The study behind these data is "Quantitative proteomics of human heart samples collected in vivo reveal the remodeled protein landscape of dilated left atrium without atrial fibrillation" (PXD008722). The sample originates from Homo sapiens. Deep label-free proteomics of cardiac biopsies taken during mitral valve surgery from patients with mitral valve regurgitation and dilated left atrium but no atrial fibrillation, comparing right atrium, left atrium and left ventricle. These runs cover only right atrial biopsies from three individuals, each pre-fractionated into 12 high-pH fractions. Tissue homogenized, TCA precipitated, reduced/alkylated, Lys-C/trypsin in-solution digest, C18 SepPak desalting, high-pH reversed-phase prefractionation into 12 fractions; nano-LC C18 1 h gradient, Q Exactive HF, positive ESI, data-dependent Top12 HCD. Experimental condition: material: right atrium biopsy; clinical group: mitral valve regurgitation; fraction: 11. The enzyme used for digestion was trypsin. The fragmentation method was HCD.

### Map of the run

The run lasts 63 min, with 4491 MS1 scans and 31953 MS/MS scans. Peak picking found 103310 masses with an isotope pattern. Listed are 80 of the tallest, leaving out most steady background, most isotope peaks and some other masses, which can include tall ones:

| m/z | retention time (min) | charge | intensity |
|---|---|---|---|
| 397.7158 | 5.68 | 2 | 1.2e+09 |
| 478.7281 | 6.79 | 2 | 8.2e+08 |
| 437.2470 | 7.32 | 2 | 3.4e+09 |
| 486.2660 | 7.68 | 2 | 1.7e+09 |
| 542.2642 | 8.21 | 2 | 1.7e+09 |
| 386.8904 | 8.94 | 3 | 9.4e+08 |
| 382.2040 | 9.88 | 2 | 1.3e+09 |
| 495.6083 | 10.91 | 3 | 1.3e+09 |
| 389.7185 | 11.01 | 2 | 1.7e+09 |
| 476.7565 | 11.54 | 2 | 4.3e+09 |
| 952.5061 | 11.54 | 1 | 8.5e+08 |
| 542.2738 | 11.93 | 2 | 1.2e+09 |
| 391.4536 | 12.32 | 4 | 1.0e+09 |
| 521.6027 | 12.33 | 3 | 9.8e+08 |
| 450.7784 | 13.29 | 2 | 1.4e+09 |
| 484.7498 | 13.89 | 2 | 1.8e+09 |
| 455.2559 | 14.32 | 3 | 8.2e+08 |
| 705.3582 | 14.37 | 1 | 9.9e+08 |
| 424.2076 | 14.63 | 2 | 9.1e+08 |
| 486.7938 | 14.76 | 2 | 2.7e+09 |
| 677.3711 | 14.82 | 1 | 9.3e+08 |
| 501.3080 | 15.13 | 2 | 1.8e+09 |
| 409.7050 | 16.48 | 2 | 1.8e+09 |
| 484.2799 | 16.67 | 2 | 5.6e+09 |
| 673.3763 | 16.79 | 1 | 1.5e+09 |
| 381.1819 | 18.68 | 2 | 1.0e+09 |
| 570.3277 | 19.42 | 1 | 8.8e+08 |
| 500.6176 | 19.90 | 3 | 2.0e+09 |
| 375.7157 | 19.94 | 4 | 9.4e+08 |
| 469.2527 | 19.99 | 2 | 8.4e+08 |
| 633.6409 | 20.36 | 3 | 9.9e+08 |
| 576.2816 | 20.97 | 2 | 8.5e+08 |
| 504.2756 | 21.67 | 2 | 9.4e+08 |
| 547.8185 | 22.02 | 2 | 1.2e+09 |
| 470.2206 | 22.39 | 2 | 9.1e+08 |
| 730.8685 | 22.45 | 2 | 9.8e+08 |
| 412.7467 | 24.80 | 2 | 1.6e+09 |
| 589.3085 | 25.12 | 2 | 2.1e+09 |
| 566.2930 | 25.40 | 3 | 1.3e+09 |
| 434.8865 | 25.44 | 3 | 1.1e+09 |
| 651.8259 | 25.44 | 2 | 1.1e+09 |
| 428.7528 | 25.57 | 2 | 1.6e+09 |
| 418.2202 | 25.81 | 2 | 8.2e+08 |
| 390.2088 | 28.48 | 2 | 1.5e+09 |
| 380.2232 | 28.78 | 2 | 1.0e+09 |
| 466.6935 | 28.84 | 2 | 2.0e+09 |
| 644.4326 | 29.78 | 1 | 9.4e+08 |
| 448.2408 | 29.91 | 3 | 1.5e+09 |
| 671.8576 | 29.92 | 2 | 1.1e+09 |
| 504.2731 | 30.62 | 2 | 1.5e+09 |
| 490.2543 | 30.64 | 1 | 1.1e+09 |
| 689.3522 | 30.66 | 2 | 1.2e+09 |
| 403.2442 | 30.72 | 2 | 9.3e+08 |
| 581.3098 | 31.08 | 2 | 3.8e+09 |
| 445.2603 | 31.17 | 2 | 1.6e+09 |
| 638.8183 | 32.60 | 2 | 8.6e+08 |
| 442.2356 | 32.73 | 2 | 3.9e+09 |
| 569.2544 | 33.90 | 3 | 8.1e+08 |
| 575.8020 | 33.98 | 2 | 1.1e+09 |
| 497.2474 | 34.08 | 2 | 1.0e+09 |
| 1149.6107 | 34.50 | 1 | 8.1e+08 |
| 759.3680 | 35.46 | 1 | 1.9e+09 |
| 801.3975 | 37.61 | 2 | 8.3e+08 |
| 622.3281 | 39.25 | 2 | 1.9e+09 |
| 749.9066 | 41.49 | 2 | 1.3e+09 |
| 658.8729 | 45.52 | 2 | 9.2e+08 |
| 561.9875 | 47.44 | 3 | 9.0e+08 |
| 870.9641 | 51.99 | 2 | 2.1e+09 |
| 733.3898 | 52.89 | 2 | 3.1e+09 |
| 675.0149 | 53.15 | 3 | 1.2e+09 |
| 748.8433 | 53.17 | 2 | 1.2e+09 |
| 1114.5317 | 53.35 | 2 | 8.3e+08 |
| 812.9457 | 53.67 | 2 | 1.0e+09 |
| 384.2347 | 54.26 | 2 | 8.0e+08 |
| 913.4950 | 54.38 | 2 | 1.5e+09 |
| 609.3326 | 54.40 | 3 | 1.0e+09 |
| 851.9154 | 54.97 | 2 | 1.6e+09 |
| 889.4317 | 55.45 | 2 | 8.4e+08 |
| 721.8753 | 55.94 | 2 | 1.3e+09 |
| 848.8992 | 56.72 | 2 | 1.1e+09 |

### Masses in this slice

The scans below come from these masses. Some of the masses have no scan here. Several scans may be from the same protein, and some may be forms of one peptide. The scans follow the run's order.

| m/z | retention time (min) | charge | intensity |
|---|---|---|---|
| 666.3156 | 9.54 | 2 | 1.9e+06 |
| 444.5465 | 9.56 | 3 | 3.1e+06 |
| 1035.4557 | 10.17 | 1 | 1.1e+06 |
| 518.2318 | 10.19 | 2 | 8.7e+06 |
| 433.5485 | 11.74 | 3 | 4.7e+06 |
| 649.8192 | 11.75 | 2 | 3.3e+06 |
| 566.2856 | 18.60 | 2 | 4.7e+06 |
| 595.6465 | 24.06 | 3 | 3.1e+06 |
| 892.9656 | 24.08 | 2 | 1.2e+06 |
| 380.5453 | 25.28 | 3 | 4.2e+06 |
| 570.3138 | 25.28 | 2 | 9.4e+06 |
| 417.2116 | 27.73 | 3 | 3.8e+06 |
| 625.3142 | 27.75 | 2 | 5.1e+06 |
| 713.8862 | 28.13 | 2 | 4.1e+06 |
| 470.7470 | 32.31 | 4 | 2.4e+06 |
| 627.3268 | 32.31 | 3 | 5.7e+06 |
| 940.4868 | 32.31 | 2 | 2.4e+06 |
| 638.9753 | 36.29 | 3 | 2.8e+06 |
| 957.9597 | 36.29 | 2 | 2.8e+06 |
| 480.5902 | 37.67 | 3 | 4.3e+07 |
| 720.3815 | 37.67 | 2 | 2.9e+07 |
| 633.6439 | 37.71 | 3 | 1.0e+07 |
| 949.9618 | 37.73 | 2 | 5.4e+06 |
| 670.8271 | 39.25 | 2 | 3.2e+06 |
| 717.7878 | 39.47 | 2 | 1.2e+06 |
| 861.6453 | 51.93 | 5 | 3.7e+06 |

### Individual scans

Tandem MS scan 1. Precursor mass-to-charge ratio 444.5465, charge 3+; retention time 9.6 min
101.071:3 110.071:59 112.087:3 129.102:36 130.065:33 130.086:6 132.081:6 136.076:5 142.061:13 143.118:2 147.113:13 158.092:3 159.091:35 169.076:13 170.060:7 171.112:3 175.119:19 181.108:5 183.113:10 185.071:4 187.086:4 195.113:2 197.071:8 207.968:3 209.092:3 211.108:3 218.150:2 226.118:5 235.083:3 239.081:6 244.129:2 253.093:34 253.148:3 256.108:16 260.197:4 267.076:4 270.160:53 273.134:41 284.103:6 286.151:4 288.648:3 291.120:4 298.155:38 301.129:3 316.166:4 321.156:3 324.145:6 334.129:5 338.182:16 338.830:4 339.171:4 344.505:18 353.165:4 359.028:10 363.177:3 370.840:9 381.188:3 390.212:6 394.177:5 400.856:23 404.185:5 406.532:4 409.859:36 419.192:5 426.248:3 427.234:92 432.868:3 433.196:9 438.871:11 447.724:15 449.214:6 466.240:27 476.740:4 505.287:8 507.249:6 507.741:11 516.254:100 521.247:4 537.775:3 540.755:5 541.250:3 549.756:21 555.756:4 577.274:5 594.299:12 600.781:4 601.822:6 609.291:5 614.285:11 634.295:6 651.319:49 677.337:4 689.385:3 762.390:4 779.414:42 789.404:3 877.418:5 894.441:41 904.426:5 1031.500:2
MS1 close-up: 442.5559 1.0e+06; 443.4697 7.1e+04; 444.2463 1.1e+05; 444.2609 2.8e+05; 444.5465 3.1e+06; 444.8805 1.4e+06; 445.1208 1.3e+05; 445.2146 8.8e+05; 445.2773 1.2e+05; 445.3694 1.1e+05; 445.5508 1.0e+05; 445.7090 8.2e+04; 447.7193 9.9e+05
Peak assignments:
m/z 101.071: Imm-Q
m/z 110.071: Imm-H
m/z 112.087: Imm-R-NH3
m/z 136.076: Imm-Y
m/z 158.092: y1-NH3
m/z 159.091: Imm-W
m/z 175.119: y1
m/z 244.129: internal DK
m/z 253.093: internal HD
m/z 273.134: a2
m/z 284.103: b2-NH3
m/z 301.129: b2
m/z 321.156: y2-NH3
m/z 324.145: internal WH
m/z 338.182: y2
m/z 344.505: y8 3+
m/z 381.188: internal HDK
m/z 390.212: y6 2+
m/z 406.532: y9 3+
m/z 438.871: precursor-NH3 3+
m/z 447.724: y7 2+
m/z 449.214: y3-NH3
m/z 466.240: y3
m/z 507.249: y8-H2O 2+
m/z 507.741: y8-NH3 2+
m/z 516.254: y8 2+
m/z 577.274: y4-NH3
m/z 594.299: y4
m/z 600.781: y9-NH3 2+
m/z 609.291: y9 2+
m/z 634.295: y5-NH3
m/z 651.319: y5
m/z 762.390: y6-NH3
m/z 779.414: y6
m/z 877.418: y7-NH3
m/z 894.441: y7
m/z 1031.500: y8
Possible sequences: {"NWHDKGQQYR": "firm, 99%"}

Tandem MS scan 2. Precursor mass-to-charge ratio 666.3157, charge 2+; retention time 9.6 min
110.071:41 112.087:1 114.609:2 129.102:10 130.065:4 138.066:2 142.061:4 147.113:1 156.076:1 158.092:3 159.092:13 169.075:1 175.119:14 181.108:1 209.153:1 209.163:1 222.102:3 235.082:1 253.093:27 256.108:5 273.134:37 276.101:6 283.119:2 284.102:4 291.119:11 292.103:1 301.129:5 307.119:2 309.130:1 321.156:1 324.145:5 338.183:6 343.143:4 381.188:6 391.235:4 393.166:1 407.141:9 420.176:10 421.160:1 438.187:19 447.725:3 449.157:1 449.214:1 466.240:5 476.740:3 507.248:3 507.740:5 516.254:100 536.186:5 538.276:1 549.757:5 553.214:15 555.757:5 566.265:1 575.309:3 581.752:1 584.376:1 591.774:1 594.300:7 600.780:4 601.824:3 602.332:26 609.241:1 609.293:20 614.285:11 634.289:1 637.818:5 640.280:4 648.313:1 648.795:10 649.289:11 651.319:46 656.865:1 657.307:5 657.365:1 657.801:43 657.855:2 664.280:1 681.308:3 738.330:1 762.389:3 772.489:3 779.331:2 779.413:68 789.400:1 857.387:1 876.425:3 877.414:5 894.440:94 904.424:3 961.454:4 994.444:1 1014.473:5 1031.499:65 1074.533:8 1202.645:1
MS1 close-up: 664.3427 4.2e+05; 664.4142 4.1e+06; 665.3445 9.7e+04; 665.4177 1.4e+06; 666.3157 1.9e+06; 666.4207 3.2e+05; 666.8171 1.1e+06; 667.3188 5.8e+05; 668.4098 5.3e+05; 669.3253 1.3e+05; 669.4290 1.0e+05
The same neutral mass as scan 1, in a different charge state and at about the same time. Shared peaks include scan 1's y4, y5, y6, y7, y7 2+, y8, y8 2+ and y9 2+.
Peak assignments:
m/z 110.071: Imm-H
m/z 112.087: Imm-R-NH3
m/z 158.092: y1-NH3
m/z 159.092: Imm-W
m/z 175.119: y1
m/z 253.093: internal HD
m/z 273.134: a2
m/z 283.119: b2-H2O
m/z 284.102: b2-NH3
m/z 301.129: b2
m/z 321.156: y2-NH3
m/z 324.145: internal WH
m/z 338.183: y2
m/z 381.188: internal HDK
m/z 420.176: b3-H2O
m/z 421.160: b3-NH3
m/z 438.187: b3
m/z 447.725: y7 2+
m/z 449.214: y3-NH3
m/z 466.240: y3
m/z 507.248: y8-H2O 2+
m/z 507.740: y8-NH3 2+
m/z 516.254: y8 2+
m/z 536.186: b4-NH3
m/z 553.214: b4
m/z 594.300: y4
m/z 600.780: y9-NH3 2+
m/z 609.293: y9 2+
m/z 634.289: y5-NH3
m/z 651.319: y5
m/z 657.307: precursor-H2O 2+
m/z 657.801: precursor-NH3 2+
m/z 664.280: b5-NH3
m/z 681.308: b5
m/z 738.330: b6
m/z 762.389: y6-NH3
m/z 779.413: y6
m/z 876.425: y7-H2O
m/z 877.414: y7-NH3
m/z 894.440: y7
m/z 994.444: b8
m/z 1014.473: y8-NH3
m/z 1031.499: y8
Possible sequences: {"NWHDKGQQYR": "firm, 99%"}

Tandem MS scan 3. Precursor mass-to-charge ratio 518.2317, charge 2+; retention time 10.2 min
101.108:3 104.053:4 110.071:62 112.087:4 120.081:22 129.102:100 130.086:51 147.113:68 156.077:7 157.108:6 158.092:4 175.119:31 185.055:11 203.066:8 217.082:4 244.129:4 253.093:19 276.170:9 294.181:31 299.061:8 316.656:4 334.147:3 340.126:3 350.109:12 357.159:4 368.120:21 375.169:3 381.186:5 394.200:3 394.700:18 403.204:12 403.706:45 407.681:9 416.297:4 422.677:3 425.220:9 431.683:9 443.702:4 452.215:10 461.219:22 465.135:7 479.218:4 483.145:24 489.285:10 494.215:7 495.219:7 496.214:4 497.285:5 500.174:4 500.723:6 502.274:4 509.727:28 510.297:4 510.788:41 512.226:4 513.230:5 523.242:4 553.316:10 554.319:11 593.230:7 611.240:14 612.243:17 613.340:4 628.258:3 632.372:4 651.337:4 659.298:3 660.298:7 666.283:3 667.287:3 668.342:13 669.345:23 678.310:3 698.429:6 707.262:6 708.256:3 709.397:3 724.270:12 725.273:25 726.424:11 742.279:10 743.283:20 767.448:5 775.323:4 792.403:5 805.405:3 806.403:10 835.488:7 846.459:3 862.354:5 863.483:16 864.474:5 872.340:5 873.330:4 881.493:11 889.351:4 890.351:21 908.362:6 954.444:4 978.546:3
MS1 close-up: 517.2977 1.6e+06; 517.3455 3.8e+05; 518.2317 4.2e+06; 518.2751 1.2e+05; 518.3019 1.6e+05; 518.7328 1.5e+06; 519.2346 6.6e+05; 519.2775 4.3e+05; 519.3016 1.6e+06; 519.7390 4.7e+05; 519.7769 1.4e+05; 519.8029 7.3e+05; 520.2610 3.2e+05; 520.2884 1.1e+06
Peak assignments:
m/z 101.108: Imm-K
m/z 104.053: Imm-M
m/z 110.071: Imm-H
m/z 120.081: Imm-F
m/z 129.102: y1-H2O
m/z 130.086: y1-NH3
m/z 147.113: y1
m/z 203.066: a2
m/z 276.170: y2-H2O
m/z 294.181: y2
m/z 340.126: a3
m/z 350.109: b3-H2O
m/z 368.120: b3
m/z 375.169: internal DKM
m/z 381.186: internal HDK
m/z 394.200: y6-H2O 2+
m/z 403.204: y6 2+
m/z 425.220: y3
m/z 465.135: b4-H2O
m/z 483.145: b4
m/z 496.214: internal DHDK
m/z 512.226: internal HDKM
m/z 553.316: y4
m/z 593.230: b5-H2O
m/z 611.240: b5
m/z 668.342: y5
m/z 724.270: b6-H2O
m/z 742.279: b6
m/z 805.405: y6
m/z 889.351: b7
Possible sequences: {"DDHDKMFK": "firm, 99%"}

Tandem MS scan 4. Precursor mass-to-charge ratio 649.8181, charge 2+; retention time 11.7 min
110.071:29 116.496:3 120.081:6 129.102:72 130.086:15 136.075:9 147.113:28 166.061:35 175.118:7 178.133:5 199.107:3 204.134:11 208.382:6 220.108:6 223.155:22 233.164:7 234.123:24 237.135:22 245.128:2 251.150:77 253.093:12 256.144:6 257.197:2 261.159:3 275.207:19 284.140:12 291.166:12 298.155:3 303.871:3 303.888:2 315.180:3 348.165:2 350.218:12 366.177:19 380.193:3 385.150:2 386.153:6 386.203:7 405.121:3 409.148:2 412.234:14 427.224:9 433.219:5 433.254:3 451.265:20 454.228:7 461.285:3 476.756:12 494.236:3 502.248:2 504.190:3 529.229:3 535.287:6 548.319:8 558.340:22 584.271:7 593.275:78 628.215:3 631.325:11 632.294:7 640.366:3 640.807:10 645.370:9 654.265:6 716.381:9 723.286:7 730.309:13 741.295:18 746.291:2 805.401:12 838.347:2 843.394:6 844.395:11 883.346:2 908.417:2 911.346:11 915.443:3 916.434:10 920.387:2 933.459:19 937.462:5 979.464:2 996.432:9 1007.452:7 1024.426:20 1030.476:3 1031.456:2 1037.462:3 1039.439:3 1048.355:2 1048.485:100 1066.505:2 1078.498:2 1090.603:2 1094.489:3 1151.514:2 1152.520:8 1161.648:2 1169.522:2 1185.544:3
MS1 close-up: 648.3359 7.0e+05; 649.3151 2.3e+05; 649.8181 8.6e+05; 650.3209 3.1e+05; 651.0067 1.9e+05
Peak assignments:
m/z 110.071: Imm-H
m/z 129.102: y1-H2O
m/z 130.086: y1-NH3
m/z 147.113: y1
m/z 223.155: a2
m/z 251.150: b2
m/z 253.093: internal HD
m/z 256.144: internal PW-CO
m/z 257.197: y2-H2O
m/z 275.207: y2
m/z 284.140: internal PW
m/z 315.180: internal WK
m/z 348.165: b3-H2O
m/z 366.177: b3
m/z 412.234: internal PWK
m/z 461.285: y3
m/z 494.236: b4
m/z 558.340: y4
m/z 584.271: y9-H2O 2+
m/z 593.275: y9 2+
m/z 640.807: precursor-H2O 2+
m/z 645.370: y5
m/z 654.265: b5
m/z 723.286: b6-H2O
m/z 741.295: b6
m/z 805.401: y6
m/z 838.347: b7
m/z 915.443: y7-H2O
m/z 916.434: y7-NH3
m/z 933.459: y7
m/z 996.432: a8
m/z 1024.426: b8
m/z 1030.476: y8-H2O
m/z 1031.456: y8-NH3
m/z 1048.485: y8
m/z 1152.520: b9
m/z 1185.544: y9
Possible sequences: {"LHDQC(cam)SPWKK": "firm, 99%"}

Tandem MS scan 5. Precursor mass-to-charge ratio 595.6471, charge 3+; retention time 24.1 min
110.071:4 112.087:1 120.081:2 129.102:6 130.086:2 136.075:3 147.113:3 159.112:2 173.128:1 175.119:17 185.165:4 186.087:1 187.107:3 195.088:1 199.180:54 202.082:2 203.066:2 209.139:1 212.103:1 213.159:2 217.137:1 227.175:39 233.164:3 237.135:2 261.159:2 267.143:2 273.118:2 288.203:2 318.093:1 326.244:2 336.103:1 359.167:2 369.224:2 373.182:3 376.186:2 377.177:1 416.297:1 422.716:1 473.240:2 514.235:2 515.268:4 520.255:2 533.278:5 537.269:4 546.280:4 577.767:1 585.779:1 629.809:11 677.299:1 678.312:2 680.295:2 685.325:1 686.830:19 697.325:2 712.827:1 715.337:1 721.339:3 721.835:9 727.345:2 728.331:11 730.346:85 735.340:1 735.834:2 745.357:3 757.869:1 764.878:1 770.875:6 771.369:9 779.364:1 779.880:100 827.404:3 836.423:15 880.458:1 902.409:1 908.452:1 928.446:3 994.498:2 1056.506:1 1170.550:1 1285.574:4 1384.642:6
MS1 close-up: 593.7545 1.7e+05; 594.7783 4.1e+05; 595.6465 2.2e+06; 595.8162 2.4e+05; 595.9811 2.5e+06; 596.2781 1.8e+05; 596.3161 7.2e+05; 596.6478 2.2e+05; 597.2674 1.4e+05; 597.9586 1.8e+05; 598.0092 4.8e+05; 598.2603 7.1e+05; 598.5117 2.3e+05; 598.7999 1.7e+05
Peak assignments:
m/z 112.087: Imm-R-NH3
m/z 159.112: internal VS-CO
m/z 175.119: y1
m/z 185.165: internal LV-CO
m/z 186.087: internal NA
m/z 187.107: internal VS
m/z 199.180: a2
m/z 202.082: internal SN
m/z 203.066: internal SD
m/z 213.159: internal LV
m/z 227.175: b2
m/z 267.143: y4 2+
m/z 273.118: y2-NH3
m/z 326.244: b3
m/z 359.167: y3-H2O
m/z 373.182: y6 2+
m/z 377.177: y3
m/z 422.716: y7 2+
m/z 473.240: y8 2+
m/z 515.268: y4-H2O
m/z 520.255: y14 3+
m/z 533.278: y4
m/z 537.269: y9 2+
m/z 585.779: y10-NH3 2+
m/z 629.809: y11 2+
m/z 678.312: y12-NH3 2+
m/z 686.830: y12 2+
m/z 721.339: y13-H2O 2+
m/z 721.835: y13-NH3 2+
m/z 727.345: y6-H2O
m/z 728.331: y6-NH3
m/z 730.346: y13 2+
m/z 745.357: y6
m/z 770.875: y14-H2O 2+
m/z 771.369: y14-NH3 2+
m/z 779.880: y14 2+
m/z 827.404: y7-NH3
m/z 836.423: y15 2+
m/z 928.446: y8-NH3
m/z 1056.506: y9-NH3
m/z 1170.550: y10-NH3
Possible sequences: {"LLVSNANQTVPDRSDR": "firm, 99%"}

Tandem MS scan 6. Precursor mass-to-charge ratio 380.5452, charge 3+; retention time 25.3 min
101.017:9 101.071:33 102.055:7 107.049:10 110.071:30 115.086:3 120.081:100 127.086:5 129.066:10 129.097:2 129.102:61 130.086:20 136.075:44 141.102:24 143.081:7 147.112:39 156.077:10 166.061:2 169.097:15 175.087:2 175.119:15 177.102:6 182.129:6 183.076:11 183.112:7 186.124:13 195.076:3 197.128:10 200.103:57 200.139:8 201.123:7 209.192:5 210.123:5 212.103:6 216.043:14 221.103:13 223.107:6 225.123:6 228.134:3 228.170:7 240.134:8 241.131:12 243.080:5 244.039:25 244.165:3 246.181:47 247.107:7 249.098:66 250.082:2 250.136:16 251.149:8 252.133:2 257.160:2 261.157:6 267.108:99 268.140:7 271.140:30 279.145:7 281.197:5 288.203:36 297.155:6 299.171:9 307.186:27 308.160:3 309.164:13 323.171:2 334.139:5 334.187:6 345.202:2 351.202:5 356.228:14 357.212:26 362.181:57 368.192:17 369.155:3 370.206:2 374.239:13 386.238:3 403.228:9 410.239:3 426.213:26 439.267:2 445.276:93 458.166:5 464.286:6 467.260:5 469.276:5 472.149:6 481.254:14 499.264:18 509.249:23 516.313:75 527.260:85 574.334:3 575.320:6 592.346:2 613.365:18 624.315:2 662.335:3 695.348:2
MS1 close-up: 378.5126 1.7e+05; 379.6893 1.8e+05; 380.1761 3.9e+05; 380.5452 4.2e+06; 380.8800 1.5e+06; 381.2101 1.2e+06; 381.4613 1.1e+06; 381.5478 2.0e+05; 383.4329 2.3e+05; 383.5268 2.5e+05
Peak assignments:
m/z 101.071: Imm-Q
m/z 102.055: a1
m/z 110.071: Imm-H
m/z 115.086: internal AA-CO
m/z 120.081: Imm-F
m/z 129.102: y1-H2O
m/z 130.086: y1-NH3
m/z 141.102: internal PA-CO
m/z 143.081: internal AA
m/z 147.112: y1
m/z 169.097: internal PA
m/z 200.103: internal AQ
m/z 200.139: internal QV-CO
m/z 228.134: internal QV
m/z 228.170: y2-H2O
m/z 240.134: internal PAA
m/z 246.181: y2
m/z 249.098: b2-H2O
m/z 251.149: internal HL
m/z 261.157: internal LF
m/z 267.108: b2
m/z 271.140: internal AAQ
m/z 299.171: internal AQV
m/z 307.186: y6 2+
m/z 356.228: y3-H2O
m/z 357.212: y3-NH3
m/z 362.181: b3-H2O
m/z 368.192: internal PAAQ
m/z 370.206: internal AAQV
m/z 374.239: y3
m/z 445.276: y4
m/z 467.260: internal PAAQV
m/z 499.264: a4
m/z 509.249: b4-H2O
m/z 516.313: y5
m/z 527.260: b4
m/z 613.365: y6
m/z 624.315: b5
m/z 695.348: b6
Possible sequences: {"EHLFPAAQVK": "firm, 99%"}

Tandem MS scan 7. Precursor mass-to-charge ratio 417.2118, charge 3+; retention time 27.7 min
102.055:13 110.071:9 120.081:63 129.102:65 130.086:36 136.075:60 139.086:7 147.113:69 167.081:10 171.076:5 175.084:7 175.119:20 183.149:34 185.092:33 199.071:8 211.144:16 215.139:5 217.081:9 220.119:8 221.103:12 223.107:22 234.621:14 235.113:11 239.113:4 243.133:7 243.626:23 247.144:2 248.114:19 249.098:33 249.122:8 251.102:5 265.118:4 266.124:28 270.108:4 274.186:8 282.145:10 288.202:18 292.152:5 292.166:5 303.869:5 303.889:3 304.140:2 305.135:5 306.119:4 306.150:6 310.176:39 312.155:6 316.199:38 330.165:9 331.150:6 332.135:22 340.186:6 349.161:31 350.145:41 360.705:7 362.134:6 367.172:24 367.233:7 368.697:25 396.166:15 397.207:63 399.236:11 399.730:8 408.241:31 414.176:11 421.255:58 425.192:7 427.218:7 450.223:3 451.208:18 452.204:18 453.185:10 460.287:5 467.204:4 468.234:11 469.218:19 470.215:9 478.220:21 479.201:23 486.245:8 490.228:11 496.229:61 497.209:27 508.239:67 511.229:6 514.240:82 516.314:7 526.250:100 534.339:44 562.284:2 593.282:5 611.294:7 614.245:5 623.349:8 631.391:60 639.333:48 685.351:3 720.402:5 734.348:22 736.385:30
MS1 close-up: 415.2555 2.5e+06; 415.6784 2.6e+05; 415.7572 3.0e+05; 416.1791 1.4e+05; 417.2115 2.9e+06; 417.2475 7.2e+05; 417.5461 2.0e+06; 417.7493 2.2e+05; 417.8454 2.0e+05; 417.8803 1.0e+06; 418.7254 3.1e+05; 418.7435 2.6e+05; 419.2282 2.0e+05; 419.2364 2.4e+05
Peak assignments:
m/z 102.055: Imm-E
m/z 110.071: Imm-H
m/z 120.081: Imm-F
m/z 129.102: y1-H2O
m/z 130.086: y1-NH3
m/z 136.075: Imm-Y
m/z 147.113: y1
m/z 175.084: b3-H2O 2+
m/z 183.149: internal PL-CO
m/z 199.071: internal ES-H2O
m/z 211.144: internal PL
m/z 215.139: internal LE-CO
m/z 217.081: internal ES
m/z 221.103: internal HT-H2O
m/z 223.107: internal SY-CO
m/z 239.113: internal HT
m/z 243.133: internal LE
m/z 248.114: b2-H2O
m/z 249.098: b2-NH3
m/z 249.122: internal TF
m/z 251.102: internal SY
m/z 266.124: b2
m/z 292.166: y2-H2O
m/z 306.150: b5 2+
m/z 310.176: y2
m/z 312.155: internal LES-H2O
m/z 330.165: internal LES
m/z 340.186: internal PLE
m/z 349.161: b3-H2O
m/z 350.145: b3-NH3
m/z 367.172: b3
m/z 368.697: y6 2+
m/z 397.207: y3
m/z 427.218: internal PLES
m/z 486.245: a4
m/z 496.229: b4-H2O
m/z 497.209: b4-NH3
m/z 508.239: y4-H2O
m/z 514.240: b4
m/z 526.250: y4
m/z 593.282: b5-H2O
m/z 611.294: b5
m/z 639.333: y5
m/z 736.385: y6
Possible sequences: {"QHTFPLESYK": "firm, 99%"}

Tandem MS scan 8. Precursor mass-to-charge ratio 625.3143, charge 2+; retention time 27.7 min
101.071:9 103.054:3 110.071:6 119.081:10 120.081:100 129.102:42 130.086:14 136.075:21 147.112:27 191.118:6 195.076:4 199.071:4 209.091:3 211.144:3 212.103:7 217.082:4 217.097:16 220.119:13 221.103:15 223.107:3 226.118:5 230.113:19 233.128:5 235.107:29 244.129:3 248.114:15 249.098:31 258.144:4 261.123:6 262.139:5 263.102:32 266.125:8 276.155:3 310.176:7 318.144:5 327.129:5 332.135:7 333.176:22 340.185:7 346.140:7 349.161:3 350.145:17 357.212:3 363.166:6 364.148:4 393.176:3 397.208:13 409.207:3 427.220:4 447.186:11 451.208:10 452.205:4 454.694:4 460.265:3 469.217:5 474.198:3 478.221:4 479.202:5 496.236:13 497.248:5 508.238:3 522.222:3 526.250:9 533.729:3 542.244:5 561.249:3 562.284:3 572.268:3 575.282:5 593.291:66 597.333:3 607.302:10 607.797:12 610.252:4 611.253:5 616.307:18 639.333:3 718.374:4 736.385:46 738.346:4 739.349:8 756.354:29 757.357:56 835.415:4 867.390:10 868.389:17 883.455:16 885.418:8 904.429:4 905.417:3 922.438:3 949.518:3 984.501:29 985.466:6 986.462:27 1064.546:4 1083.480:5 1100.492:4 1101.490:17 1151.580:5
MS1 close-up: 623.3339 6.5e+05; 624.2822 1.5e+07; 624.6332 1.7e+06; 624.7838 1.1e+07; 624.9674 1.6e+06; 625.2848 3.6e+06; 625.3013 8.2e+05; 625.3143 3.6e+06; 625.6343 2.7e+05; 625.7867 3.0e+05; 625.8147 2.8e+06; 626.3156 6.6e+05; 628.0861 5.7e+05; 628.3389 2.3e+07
The same neutral mass as scan 7, at another charge and at about the same time. Shared peaks include that scan's b2, y1, y2, y3, y4, y5 and y6.
Peak assignments:
m/z 101.071: a1
m/z 110.071: Imm-H
m/z 120.081: Imm-F
m/z 129.102: y1-H2O
m/z 130.086: y1-NH3
m/z 136.075: Imm-Y
m/z 147.112: y1
m/z 199.071: internal ES-H2O
m/z 211.144: internal PL
m/z 217.082: internal ES
m/z 248.114: b2-H2O
m/z 249.098: b2-NH3
m/z 266.125: b2
m/z 310.176: y2
m/z 340.185: internal PLE
m/z 349.161: b3-H2O
m/z 350.145: b3-NH3
m/z 397.208: y3
m/z 427.220: internal PLES
m/z 508.238: y4-H2O
m/z 526.250: y4
m/z 616.307: precursor-H2O 2+
m/z 639.333: y5
m/z 718.374: y6-H2O
m/z 736.385: y6
m/z 835.415: b7-H2O
m/z 883.455: y7
m/z 922.438: b8-H2O
m/z 984.501: y8
Possible sequences: {"QHTFPLESYK": "firm, 99%"}

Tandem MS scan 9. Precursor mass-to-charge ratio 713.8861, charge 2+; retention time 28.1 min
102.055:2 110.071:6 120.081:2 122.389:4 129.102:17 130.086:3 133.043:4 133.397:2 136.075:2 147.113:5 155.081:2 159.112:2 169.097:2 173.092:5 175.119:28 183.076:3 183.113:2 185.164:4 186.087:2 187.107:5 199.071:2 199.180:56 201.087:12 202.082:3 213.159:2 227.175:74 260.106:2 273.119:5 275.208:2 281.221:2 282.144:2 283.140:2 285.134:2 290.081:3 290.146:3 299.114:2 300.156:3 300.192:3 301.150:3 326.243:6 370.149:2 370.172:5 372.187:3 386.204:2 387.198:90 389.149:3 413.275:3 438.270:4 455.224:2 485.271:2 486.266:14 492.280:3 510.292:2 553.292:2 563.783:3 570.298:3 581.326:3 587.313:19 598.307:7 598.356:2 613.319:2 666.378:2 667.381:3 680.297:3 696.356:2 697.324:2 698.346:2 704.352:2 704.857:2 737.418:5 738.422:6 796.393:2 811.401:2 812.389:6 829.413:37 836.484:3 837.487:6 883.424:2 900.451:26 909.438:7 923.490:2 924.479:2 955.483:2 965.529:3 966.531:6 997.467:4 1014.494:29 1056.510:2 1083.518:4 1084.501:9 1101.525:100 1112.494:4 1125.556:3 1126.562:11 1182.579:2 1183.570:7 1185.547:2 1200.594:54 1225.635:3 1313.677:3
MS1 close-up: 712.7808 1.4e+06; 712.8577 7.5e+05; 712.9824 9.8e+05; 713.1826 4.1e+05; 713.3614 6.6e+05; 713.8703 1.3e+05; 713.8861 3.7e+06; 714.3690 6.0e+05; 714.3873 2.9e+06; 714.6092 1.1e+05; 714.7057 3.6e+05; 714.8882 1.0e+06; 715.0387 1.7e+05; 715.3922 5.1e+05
Relative to scan 5, the neutral mass is about 358.16 Da lighter. Recurring here: scan 5's b2, b3 and y1. Shifted by that mass: that scan's y6 to 387.198 (y3 here).
Peak assignments:
m/z 159.112: internal VS-CO
m/z 169.097: internal VS-H2O
m/z 175.119: y1
m/z 185.164: internal LV-CO
m/z 186.087: internal NA
m/z 187.107: internal VS
m/z 199.180: a2
m/z 202.082: internal SN
m/z 213.159: internal LV
m/z 227.175: b2
m/z 273.119: y2-NH3
m/z 283.140: internal VSN-H2O
m/z 290.146: y2
m/z 300.192: internal LVS
m/z 301.150: internal VSN
m/z 326.243: b3
m/z 370.172: y3-NH3
m/z 372.187: internal VSNA
m/z 387.198: y3
m/z 413.275: b4
m/z 486.266: y4
m/z 510.292: b5-NH3
m/z 581.326: b6-NH3
m/z 587.313: y5
m/z 598.356: b6
m/z 698.346: y6-NH3
m/z 811.401: y7-H2O
m/z 812.389: y7-NH3
m/z 829.413: y7
m/z 883.424: y8-NH3
m/z 900.451: y8
m/z 923.490: b9-H2O
m/z 924.479: b9-NH3
m/z 997.467: y9-NH3
m/z 1014.494: y9
m/z 1083.518: y10-H2O
m/z 1084.501: y10-NH3
m/z 1101.525: y10
m/z 1182.579: y11-H2O
m/z 1183.570: y11-NH3
m/z 1200.594: y11
m/z 1313.677: y12
Possible sequences: {"LLVSNANQTVPDR": "firm, 99%"}

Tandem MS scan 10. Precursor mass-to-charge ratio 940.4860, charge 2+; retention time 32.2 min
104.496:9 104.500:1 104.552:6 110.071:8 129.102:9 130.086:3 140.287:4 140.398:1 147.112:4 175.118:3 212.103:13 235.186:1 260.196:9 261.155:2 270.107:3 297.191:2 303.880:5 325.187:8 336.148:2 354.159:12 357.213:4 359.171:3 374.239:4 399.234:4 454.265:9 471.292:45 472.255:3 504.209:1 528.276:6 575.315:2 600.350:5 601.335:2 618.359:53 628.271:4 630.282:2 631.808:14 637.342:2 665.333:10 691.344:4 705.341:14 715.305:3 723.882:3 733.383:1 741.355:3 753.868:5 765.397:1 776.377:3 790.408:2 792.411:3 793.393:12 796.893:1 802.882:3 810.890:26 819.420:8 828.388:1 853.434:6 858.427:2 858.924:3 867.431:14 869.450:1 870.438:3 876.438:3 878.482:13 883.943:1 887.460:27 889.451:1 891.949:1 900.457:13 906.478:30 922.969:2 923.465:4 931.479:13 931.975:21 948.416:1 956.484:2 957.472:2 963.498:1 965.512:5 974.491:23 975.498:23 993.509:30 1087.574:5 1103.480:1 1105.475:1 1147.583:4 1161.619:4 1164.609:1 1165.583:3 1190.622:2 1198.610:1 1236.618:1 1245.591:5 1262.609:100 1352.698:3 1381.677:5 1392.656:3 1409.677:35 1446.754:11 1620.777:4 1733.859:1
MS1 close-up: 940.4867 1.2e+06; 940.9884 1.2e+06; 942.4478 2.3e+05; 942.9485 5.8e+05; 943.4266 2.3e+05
Peak assignments:
m/z 110.071: Imm-H
m/z 129.102: y1-H2O
m/z 130.086: y1-NH3
m/z 147.112: y1
m/z 212.103: internal PN
m/z 260.196: y2
m/z 270.107: internal PGD
m/z 325.187: internal PNL
m/z 357.213: y3-NH3
m/z 359.171: internal FPN
m/z 374.239: y3
m/z 399.234: b3
m/z 454.265: y4-NH3
m/z 471.292: y4
m/z 472.255: internal FPNL
m/z 528.276: b4
m/z 601.335: y5-NH3
m/z 618.359: y5
m/z 628.271: internal PGDFPN
m/z 631.808: b11 2+
m/z 637.342: a5
m/z 665.333: b5
m/z 705.341: b12 2+
m/z 733.383: y6
m/z 753.868: b13 2+
m/z 765.397: a6
m/z 790.408: y7
m/z 793.393: b6
m/z 810.890: b14 2+
m/z 819.420: y14 2+
m/z 858.427: b15-H2O 2+
m/z 858.924: b15-NH3 2+
m/z 867.431: b15 2+
m/z 869.450: y8-H2O
m/z 870.438: y8-NH3
m/z 878.482: a7
m/z 883.943: y15 2+
m/z 887.460: y8
m/z 889.451: b7-NH3
m/z 906.478: b7
m/z 931.479: precursor-H2O 2+
m/z 931.975: precursor-NH3 2+
m/z 956.484: y9-H2O
m/z 957.472: y9-NH3
m/z 965.512: a8
m/z 974.491: y9
m/z 975.498: b8-H2O
m/z 993.509: b8
m/z 1087.574: y10
m/z 1147.583: b10
m/z 1198.610: y11-NH3
m/z 1245.591: b11-NH3
m/z 1262.609: b11
m/z 1352.698: y12
m/z 1381.677: a12
m/z 1392.656: b12-NH3
m/z 1409.677: b12
m/z 1620.777: b14
m/z 1733.859: b15
Possible sequences: {"IEREHQISPGDFPNLK": "firm, 99%"}

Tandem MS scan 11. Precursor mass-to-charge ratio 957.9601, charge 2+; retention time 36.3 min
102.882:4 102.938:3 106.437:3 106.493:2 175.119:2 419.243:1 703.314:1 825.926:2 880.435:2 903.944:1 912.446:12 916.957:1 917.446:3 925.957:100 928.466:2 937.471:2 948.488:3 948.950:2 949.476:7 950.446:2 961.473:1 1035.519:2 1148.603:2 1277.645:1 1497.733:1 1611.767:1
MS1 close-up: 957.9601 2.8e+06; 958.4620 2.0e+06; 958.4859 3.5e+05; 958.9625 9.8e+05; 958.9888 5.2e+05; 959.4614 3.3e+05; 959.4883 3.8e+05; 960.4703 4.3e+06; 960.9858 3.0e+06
Peak assignments:
m/z 175.119: y1
m/z 703.314: b6-CH4SO
m/z 925.957: precursor-CH4SO 2+
m/z 948.488: y9
m/z 948.950: precursor-H2O 2+
m/z 1035.519: y10
m/z 1148.603: y11
m/z 1277.645: y12
m/z 1497.733: y14
m/z 1611.767: y15
Possible sequences: {"M(ox)RNGYELSPTAAANFTR": "good, 90%"}

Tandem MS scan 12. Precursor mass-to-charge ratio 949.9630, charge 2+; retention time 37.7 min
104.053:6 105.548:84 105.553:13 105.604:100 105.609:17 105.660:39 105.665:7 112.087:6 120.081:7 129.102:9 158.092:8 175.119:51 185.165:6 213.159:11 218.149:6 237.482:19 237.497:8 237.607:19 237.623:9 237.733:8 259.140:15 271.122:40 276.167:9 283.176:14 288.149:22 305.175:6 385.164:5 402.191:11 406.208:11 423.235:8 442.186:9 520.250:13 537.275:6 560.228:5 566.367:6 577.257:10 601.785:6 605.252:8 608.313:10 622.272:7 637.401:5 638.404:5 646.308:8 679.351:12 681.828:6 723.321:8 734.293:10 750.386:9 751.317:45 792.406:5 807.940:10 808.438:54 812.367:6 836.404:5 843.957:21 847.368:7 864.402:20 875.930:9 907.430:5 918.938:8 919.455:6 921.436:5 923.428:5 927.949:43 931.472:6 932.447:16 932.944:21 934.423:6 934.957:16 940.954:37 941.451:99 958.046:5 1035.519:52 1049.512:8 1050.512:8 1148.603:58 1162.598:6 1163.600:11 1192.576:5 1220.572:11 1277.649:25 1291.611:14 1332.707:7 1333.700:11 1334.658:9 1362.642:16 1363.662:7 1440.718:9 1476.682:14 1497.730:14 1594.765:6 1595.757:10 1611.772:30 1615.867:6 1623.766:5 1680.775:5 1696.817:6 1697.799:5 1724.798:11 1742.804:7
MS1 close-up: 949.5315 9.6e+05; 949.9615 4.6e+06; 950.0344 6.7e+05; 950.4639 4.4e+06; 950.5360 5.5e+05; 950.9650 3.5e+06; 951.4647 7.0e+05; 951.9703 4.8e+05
Relative to scan 11, this peptide measures about 15.99 Da lighter. Shared peaks include that scan's y1, y10, y11, y12, y14 and y15.
Peak assignments:
m/z 104.053: Imm-M
m/z 112.087: Imm-R-NH3
m/z 120.081: Imm-F
m/z 158.092: y1-NH3
m/z 175.119: y1
m/z 259.140: y2-NH3
m/z 271.122: b2-NH3
m/z 276.167: y2
m/z 288.149: b2
m/z 385.164: b3-NH3
m/z 402.191: b3
m/z 406.208: y3-NH3
m/z 423.235: y3
m/z 442.186: b4-NH3
m/z 520.250: y4-NH3
m/z 537.275: y4
m/z 601.785: b11-H2O 2+
m/z 605.252: b5-NH3
m/z 608.313: y5
m/z 622.272: b5
m/z 646.308: b12 2+
m/z 679.351: y6
m/z 681.828: b13 2+
m/z 723.321: a6
m/z 734.293: b6-NH3
m/z 750.386: y7
m/z 751.317: b6
m/z 836.404: a7
m/z 847.368: b7-NH3
m/z 864.402: b7
m/z 875.930: y16-NH3 2+
m/z 931.472: y9-NH3
m/z 940.954: precursor-H2O 2+
m/z 941.451: precursor-NH3 2+
m/z 1035.519: y10
m/z 1148.603: y11
m/z 1192.576: a11
m/z 1220.572: b11
m/z 1277.649: y12
m/z 1291.611: b12
m/z 1334.658: a13
m/z 1362.642: b13
m/z 1440.718: y13
m/z 1476.682: b14
m/z 1497.730: y14
m/z 1594.765: y15-NH3
m/z 1595.757: a15
m/z 1611.772: y15
m/z 1623.766: b15
m/z 1696.817: a16
m/z 1724.798: b16
Possible sequences: {"MRNGYELSPTAAANFTR": "firm, 99%"}

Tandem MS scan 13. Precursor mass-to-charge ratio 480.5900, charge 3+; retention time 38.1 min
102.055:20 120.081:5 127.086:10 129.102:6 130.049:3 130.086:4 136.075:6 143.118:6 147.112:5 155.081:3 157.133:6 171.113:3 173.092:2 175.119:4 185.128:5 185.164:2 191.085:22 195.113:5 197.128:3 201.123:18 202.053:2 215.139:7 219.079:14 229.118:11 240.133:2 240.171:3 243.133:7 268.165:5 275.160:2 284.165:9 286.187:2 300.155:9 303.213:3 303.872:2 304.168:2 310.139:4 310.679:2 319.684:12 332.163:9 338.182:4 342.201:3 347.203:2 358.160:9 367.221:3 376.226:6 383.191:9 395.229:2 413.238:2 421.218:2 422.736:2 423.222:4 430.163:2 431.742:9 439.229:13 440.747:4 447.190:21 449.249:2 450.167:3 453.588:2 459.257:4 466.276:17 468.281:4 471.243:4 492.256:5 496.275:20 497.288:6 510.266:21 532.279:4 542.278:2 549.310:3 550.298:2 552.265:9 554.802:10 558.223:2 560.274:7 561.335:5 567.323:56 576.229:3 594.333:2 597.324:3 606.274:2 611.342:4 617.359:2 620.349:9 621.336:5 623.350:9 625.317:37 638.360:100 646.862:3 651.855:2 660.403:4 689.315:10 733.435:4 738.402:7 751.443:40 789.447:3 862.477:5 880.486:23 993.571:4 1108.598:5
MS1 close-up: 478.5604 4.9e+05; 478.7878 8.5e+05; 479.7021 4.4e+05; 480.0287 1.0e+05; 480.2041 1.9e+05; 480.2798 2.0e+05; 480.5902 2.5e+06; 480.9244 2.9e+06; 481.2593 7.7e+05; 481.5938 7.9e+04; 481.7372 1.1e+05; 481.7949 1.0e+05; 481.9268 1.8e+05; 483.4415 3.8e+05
Peak assignments:
m/z 102.055: Imm-E
m/z 129.102: y1-H2O
m/z 130.086: y1-NH3
m/z 136.075: Imm-Y
m/z 147.112: y1
m/z 155.081: b2-CH4SO
m/z 157.133: internal AL-CO
m/z 173.092: internal AT
m/z 185.128: internal AL
m/z 191.085: a2
m/z 201.123: internal LD-CO
m/z 215.139: internal IE-CO
m/z 219.079: b2
m/z 229.118: internal LD
m/z 243.133: internal IE
m/z 268.165: b3-CH4SO
m/z 275.160: y4-H2O 2+
m/z 284.165: y4 2+
m/z 286.187: y2-NH3
m/z 300.155: internal ALD
m/z 303.213: y2
m/z 304.168: a3
m/z 310.679: y5-H2O 2+
m/z 319.684: y5 2+
m/z 332.163: b3
m/z 342.201: internal LDI
m/z 358.160: internal DIE
m/z 367.221: y6-H2O 2+
m/z 376.226: y6 2+
m/z 383.191: b4-CH4SO
m/z 413.238: internal ALDI
m/z 421.218: internal TYR
m/z 431.742: y7-H2O 2+
m/z 440.747: y7 2+
m/z 447.190: b4
m/z 449.249: y3-NH3
m/z 459.257: precursor-CH4SO 3+
m/z 466.276: y3
m/z 471.243: internal LDIE
m/z 492.256: internal ATYR
m/z 496.275: b5-CH4SO
m/z 497.288: y8 2+
m/z 532.279: a5
m/z 549.310: y4-H2O
m/z 550.298: y4-NH3
m/z 554.802: y9 2+
m/z 560.274: b5
m/z 567.323: y4
m/z 611.342: y10 2+
m/z 620.349: y5-H2O
m/z 621.336: y5-NH3
m/z 625.317: b6-CH4SO
m/z 638.360: y5
m/z 646.862: y11 2+
m/z 689.315: b6
m/z 733.435: y6-H2O
m/z 738.402: b7-CH4SO
m/z 751.443: y6
m/z 862.477: y7-H2O
m/z 880.486: y7
m/z 993.571: y8
m/z 1108.598: y9
Possible sequences: {"M(ox)ALDIEIATYRK": "firm, 99%"}

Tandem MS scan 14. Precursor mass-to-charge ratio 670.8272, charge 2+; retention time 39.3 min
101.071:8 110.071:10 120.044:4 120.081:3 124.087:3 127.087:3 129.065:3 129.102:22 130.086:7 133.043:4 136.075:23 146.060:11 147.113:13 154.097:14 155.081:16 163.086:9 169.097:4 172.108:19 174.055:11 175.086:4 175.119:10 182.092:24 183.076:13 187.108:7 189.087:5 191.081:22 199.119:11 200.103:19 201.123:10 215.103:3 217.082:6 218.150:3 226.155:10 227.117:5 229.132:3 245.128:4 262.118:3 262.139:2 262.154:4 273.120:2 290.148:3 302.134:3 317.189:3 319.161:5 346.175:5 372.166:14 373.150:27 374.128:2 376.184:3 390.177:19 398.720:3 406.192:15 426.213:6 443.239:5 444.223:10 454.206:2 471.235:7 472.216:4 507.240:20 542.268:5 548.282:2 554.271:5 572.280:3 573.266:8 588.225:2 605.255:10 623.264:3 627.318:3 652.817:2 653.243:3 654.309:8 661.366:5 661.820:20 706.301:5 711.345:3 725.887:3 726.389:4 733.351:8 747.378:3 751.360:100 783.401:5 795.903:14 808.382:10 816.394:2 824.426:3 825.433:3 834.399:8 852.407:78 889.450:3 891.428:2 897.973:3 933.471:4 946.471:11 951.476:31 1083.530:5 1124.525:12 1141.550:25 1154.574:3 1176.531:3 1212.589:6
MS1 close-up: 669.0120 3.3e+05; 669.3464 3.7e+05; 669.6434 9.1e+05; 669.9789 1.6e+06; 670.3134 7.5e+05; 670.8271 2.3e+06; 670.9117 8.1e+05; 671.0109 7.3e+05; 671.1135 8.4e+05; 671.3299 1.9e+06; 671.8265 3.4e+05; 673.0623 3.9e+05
Peak assignments:
m/z 101.071: a1
m/z 120.081: Imm-F
m/z 129.102: y1-H2O
m/z 130.086: y1-NH3
m/z 147.113: y1
m/z 172.108: a2
m/z 182.092: b2-H2O
m/z 183.076: b2-NH3
m/z 189.087: internal TS
m/z 200.103: b2
m/z 201.123: internal VT
m/z 245.128: internal PF
m/z 262.118: internal AW(kyn)
m/z 262.139: y2
m/z 262.154: internal W(kyn)V-CO
m/z 290.148: internal W(kyn)V
m/z 302.134: y3-NH3
m/z 319.161: y3
m/z 346.175: internal TPF
m/z 372.166: b3-H2O
m/z 373.150: b3-NH3
m/z 376.184: y7 2+
m/z 390.177: b3
m/z 406.192: y4
m/z 471.235: b4-H2O
m/z 472.216: b4-NH3
m/z 507.240: y5
m/z 572.280: b5-H2O
m/z 573.266: b5-NH3
m/z 605.255: internal PFTSGD
m/z 654.309: y6
m/z 661.820: precursor-H2O 2+
m/z 733.351: y7-H2O
m/z 751.360: y7
m/z 852.407: y8
m/z 933.471: y9-H2O
m/z 951.476: y9
m/z 1124.525: y10-NH3
m/z 1141.550: y10
m/z 1176.531: b11-H2O
m/z 1212.589: y11
Possible sequences: {"QAW(kyn)VTPFTSGDK": "good, 90%"}

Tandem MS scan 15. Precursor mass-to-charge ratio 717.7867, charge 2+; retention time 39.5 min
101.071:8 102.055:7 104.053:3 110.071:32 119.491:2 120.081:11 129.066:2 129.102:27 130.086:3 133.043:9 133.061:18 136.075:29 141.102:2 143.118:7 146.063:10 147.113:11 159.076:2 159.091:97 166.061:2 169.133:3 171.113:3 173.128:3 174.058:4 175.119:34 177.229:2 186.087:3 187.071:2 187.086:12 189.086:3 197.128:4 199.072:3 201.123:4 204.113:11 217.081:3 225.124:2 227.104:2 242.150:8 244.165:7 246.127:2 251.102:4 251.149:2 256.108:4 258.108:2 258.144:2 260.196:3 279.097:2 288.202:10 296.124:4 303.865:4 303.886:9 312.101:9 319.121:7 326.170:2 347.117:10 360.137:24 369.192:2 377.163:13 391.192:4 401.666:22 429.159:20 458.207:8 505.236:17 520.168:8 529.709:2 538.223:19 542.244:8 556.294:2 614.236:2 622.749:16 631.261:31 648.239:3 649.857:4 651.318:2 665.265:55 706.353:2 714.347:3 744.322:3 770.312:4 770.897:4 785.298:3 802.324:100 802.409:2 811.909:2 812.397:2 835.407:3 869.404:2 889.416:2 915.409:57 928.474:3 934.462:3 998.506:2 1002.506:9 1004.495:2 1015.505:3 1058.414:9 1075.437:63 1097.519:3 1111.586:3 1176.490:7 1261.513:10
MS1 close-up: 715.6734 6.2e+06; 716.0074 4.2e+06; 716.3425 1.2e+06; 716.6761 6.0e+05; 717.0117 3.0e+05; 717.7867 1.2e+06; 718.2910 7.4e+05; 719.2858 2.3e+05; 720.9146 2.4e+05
Peak assignments:
m/z 102.055: Imm-E
m/z 104.053: Imm-M
m/z 110.071: Imm-H
m/z 133.043: Imm-C(cam)
m/z 146.063: a1
m/z 159.091: Imm-W
m/z 174.058: b1
m/z 175.119: y1
m/z 189.086: internal SE-CO
m/z 199.072: internal SE-H2O
m/z 217.081: internal SE
m/z 251.149: internal LH
m/z 319.121: internal WC(cam)-CO
m/z 347.117: internal WC(cam)
m/z 360.137: b2
m/z 391.192: y3
m/z 401.666: y6 2+
m/z 458.207: y7 2+
m/z 505.236: y4
m/z 520.168: b3
m/z 529.709: y8-NH3 2+
m/z 538.223: y8 2+
m/z 622.749: y9-NH3 2+
m/z 631.261: y9 2+
m/z 648.239: y5-NH3
m/z 665.265: y5
m/z 770.312: b5
m/z 785.298: y6-NH3
m/z 802.324: y6
m/z 915.409: y7
m/z 1058.414: y8-NH3
m/z 1075.437: y8
m/z 1261.513: y9
Possible sequences: {"(ac)-MWC(cam)LHC(cam)NSER": "firm, 99%"}

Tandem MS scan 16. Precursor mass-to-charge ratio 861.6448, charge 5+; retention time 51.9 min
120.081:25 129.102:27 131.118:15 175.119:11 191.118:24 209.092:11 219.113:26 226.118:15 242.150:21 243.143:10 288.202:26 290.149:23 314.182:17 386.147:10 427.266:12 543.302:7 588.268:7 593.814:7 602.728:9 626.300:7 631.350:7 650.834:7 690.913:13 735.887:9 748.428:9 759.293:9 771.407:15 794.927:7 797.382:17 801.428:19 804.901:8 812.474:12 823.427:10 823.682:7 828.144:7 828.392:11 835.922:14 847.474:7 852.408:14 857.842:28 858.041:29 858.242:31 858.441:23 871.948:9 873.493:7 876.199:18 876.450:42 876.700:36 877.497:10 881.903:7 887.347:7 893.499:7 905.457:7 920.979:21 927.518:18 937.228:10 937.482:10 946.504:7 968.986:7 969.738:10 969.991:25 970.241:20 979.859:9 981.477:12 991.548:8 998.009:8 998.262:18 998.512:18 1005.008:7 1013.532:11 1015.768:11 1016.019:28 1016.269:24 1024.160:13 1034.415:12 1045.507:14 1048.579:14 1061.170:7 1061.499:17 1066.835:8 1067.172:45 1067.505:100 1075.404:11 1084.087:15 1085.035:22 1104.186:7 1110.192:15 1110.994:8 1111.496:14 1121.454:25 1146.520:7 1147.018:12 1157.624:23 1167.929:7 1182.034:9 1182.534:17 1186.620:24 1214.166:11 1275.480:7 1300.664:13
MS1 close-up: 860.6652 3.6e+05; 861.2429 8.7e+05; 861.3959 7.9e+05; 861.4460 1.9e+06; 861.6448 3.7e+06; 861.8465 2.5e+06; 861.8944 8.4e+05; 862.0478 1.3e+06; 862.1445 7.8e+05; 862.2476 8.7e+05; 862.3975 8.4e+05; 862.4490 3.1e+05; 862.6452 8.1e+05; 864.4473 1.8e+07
Peak assignments: no ion series assigned
Possible sequences: no reliable match

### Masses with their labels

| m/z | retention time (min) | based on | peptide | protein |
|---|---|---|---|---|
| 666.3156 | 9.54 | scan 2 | NWHDKGQQYR | APOL1 |
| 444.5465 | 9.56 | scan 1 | NWHDKGQQYR | APOL1 |
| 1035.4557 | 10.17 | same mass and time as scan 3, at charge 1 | DDHDKMFK | PSMB2 |
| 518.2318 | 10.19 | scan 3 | DDHDKMFK | PSMB2 |
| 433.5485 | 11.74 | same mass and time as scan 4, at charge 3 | LHDQC(cam)SPWKK | FOLR2 |
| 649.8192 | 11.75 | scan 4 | LHDQC(cam)SPWKK | FOLR2 |
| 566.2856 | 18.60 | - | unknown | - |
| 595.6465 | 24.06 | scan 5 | LLVSNANQTVPDRSDR | RNF146 |
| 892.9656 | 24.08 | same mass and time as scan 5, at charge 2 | LLVSNANQTVPDRSDR | RNF146 |
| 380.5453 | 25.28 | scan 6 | EHLFPAAQVK | ACADS |
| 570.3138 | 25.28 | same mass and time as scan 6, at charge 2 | EHLFPAAQVK | ACADS |
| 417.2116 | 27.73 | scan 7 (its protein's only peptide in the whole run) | QHTFPLESYK | PRKAG2 (rests on one peptide) |
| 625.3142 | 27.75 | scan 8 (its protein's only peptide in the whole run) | QHTFPLESYK | PRKAG2 (rests on one peptide) |
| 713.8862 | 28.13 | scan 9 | LLVSNANQTVPDR | RNF146 |
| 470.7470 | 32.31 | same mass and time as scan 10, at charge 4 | IEREHQISPGDFPNLK | EHD3 |
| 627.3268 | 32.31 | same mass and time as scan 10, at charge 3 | IEREHQISPGDFPNLK | EHD3 |
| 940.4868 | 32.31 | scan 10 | IEREHQISPGDFPNLK | EHD3 |
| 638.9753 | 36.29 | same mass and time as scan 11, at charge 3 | M(ox)RNGYELSPTAAANFTR | PSMB2 |
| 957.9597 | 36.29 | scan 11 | M(ox)RNGYELSPTAAANFTR | PSMB2 |
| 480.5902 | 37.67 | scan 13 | M(ox)ALDIEIATYRK | VIM (or a close relative) |
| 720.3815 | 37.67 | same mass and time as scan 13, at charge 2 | M(ox)ALDIEIATYRK | VIM (or a close relative) |
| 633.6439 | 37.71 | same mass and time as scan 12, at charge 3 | MRNGYELSPTAAANFTR | PSMB2 |
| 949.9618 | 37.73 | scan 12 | MRNGYELSPTAAANFTR | PSMB2 |
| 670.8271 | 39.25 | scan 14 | QAW(kyn)VTPFTSGDK | ACADS |
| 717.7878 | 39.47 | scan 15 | (ac)-MWC(cam)LHC(cam)NSER | IQSEC1 |
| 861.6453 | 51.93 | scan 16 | unknown | - |

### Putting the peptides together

- Scans 3, 11 and 12: 2 peptides of Proteasome subunit beta type-2 (PSMB2, P49721). These scans cover residues 30-37 and 69-85 of its 201 residues.
- Scans 5 and 9: 2 peptides of E3 ubiquitin-protein ligase RNF146 (RNF146, Q9NTX7). These scans cover residues 313-328 of its 359 residues.
- Scans 6 and 14: 2 peptides of Short-chain specific acyl-CoA dehydrogenase, mitochondrial (ACADS, P16219). These scans cover residues 63-72 and 137-148 of its 412 residues.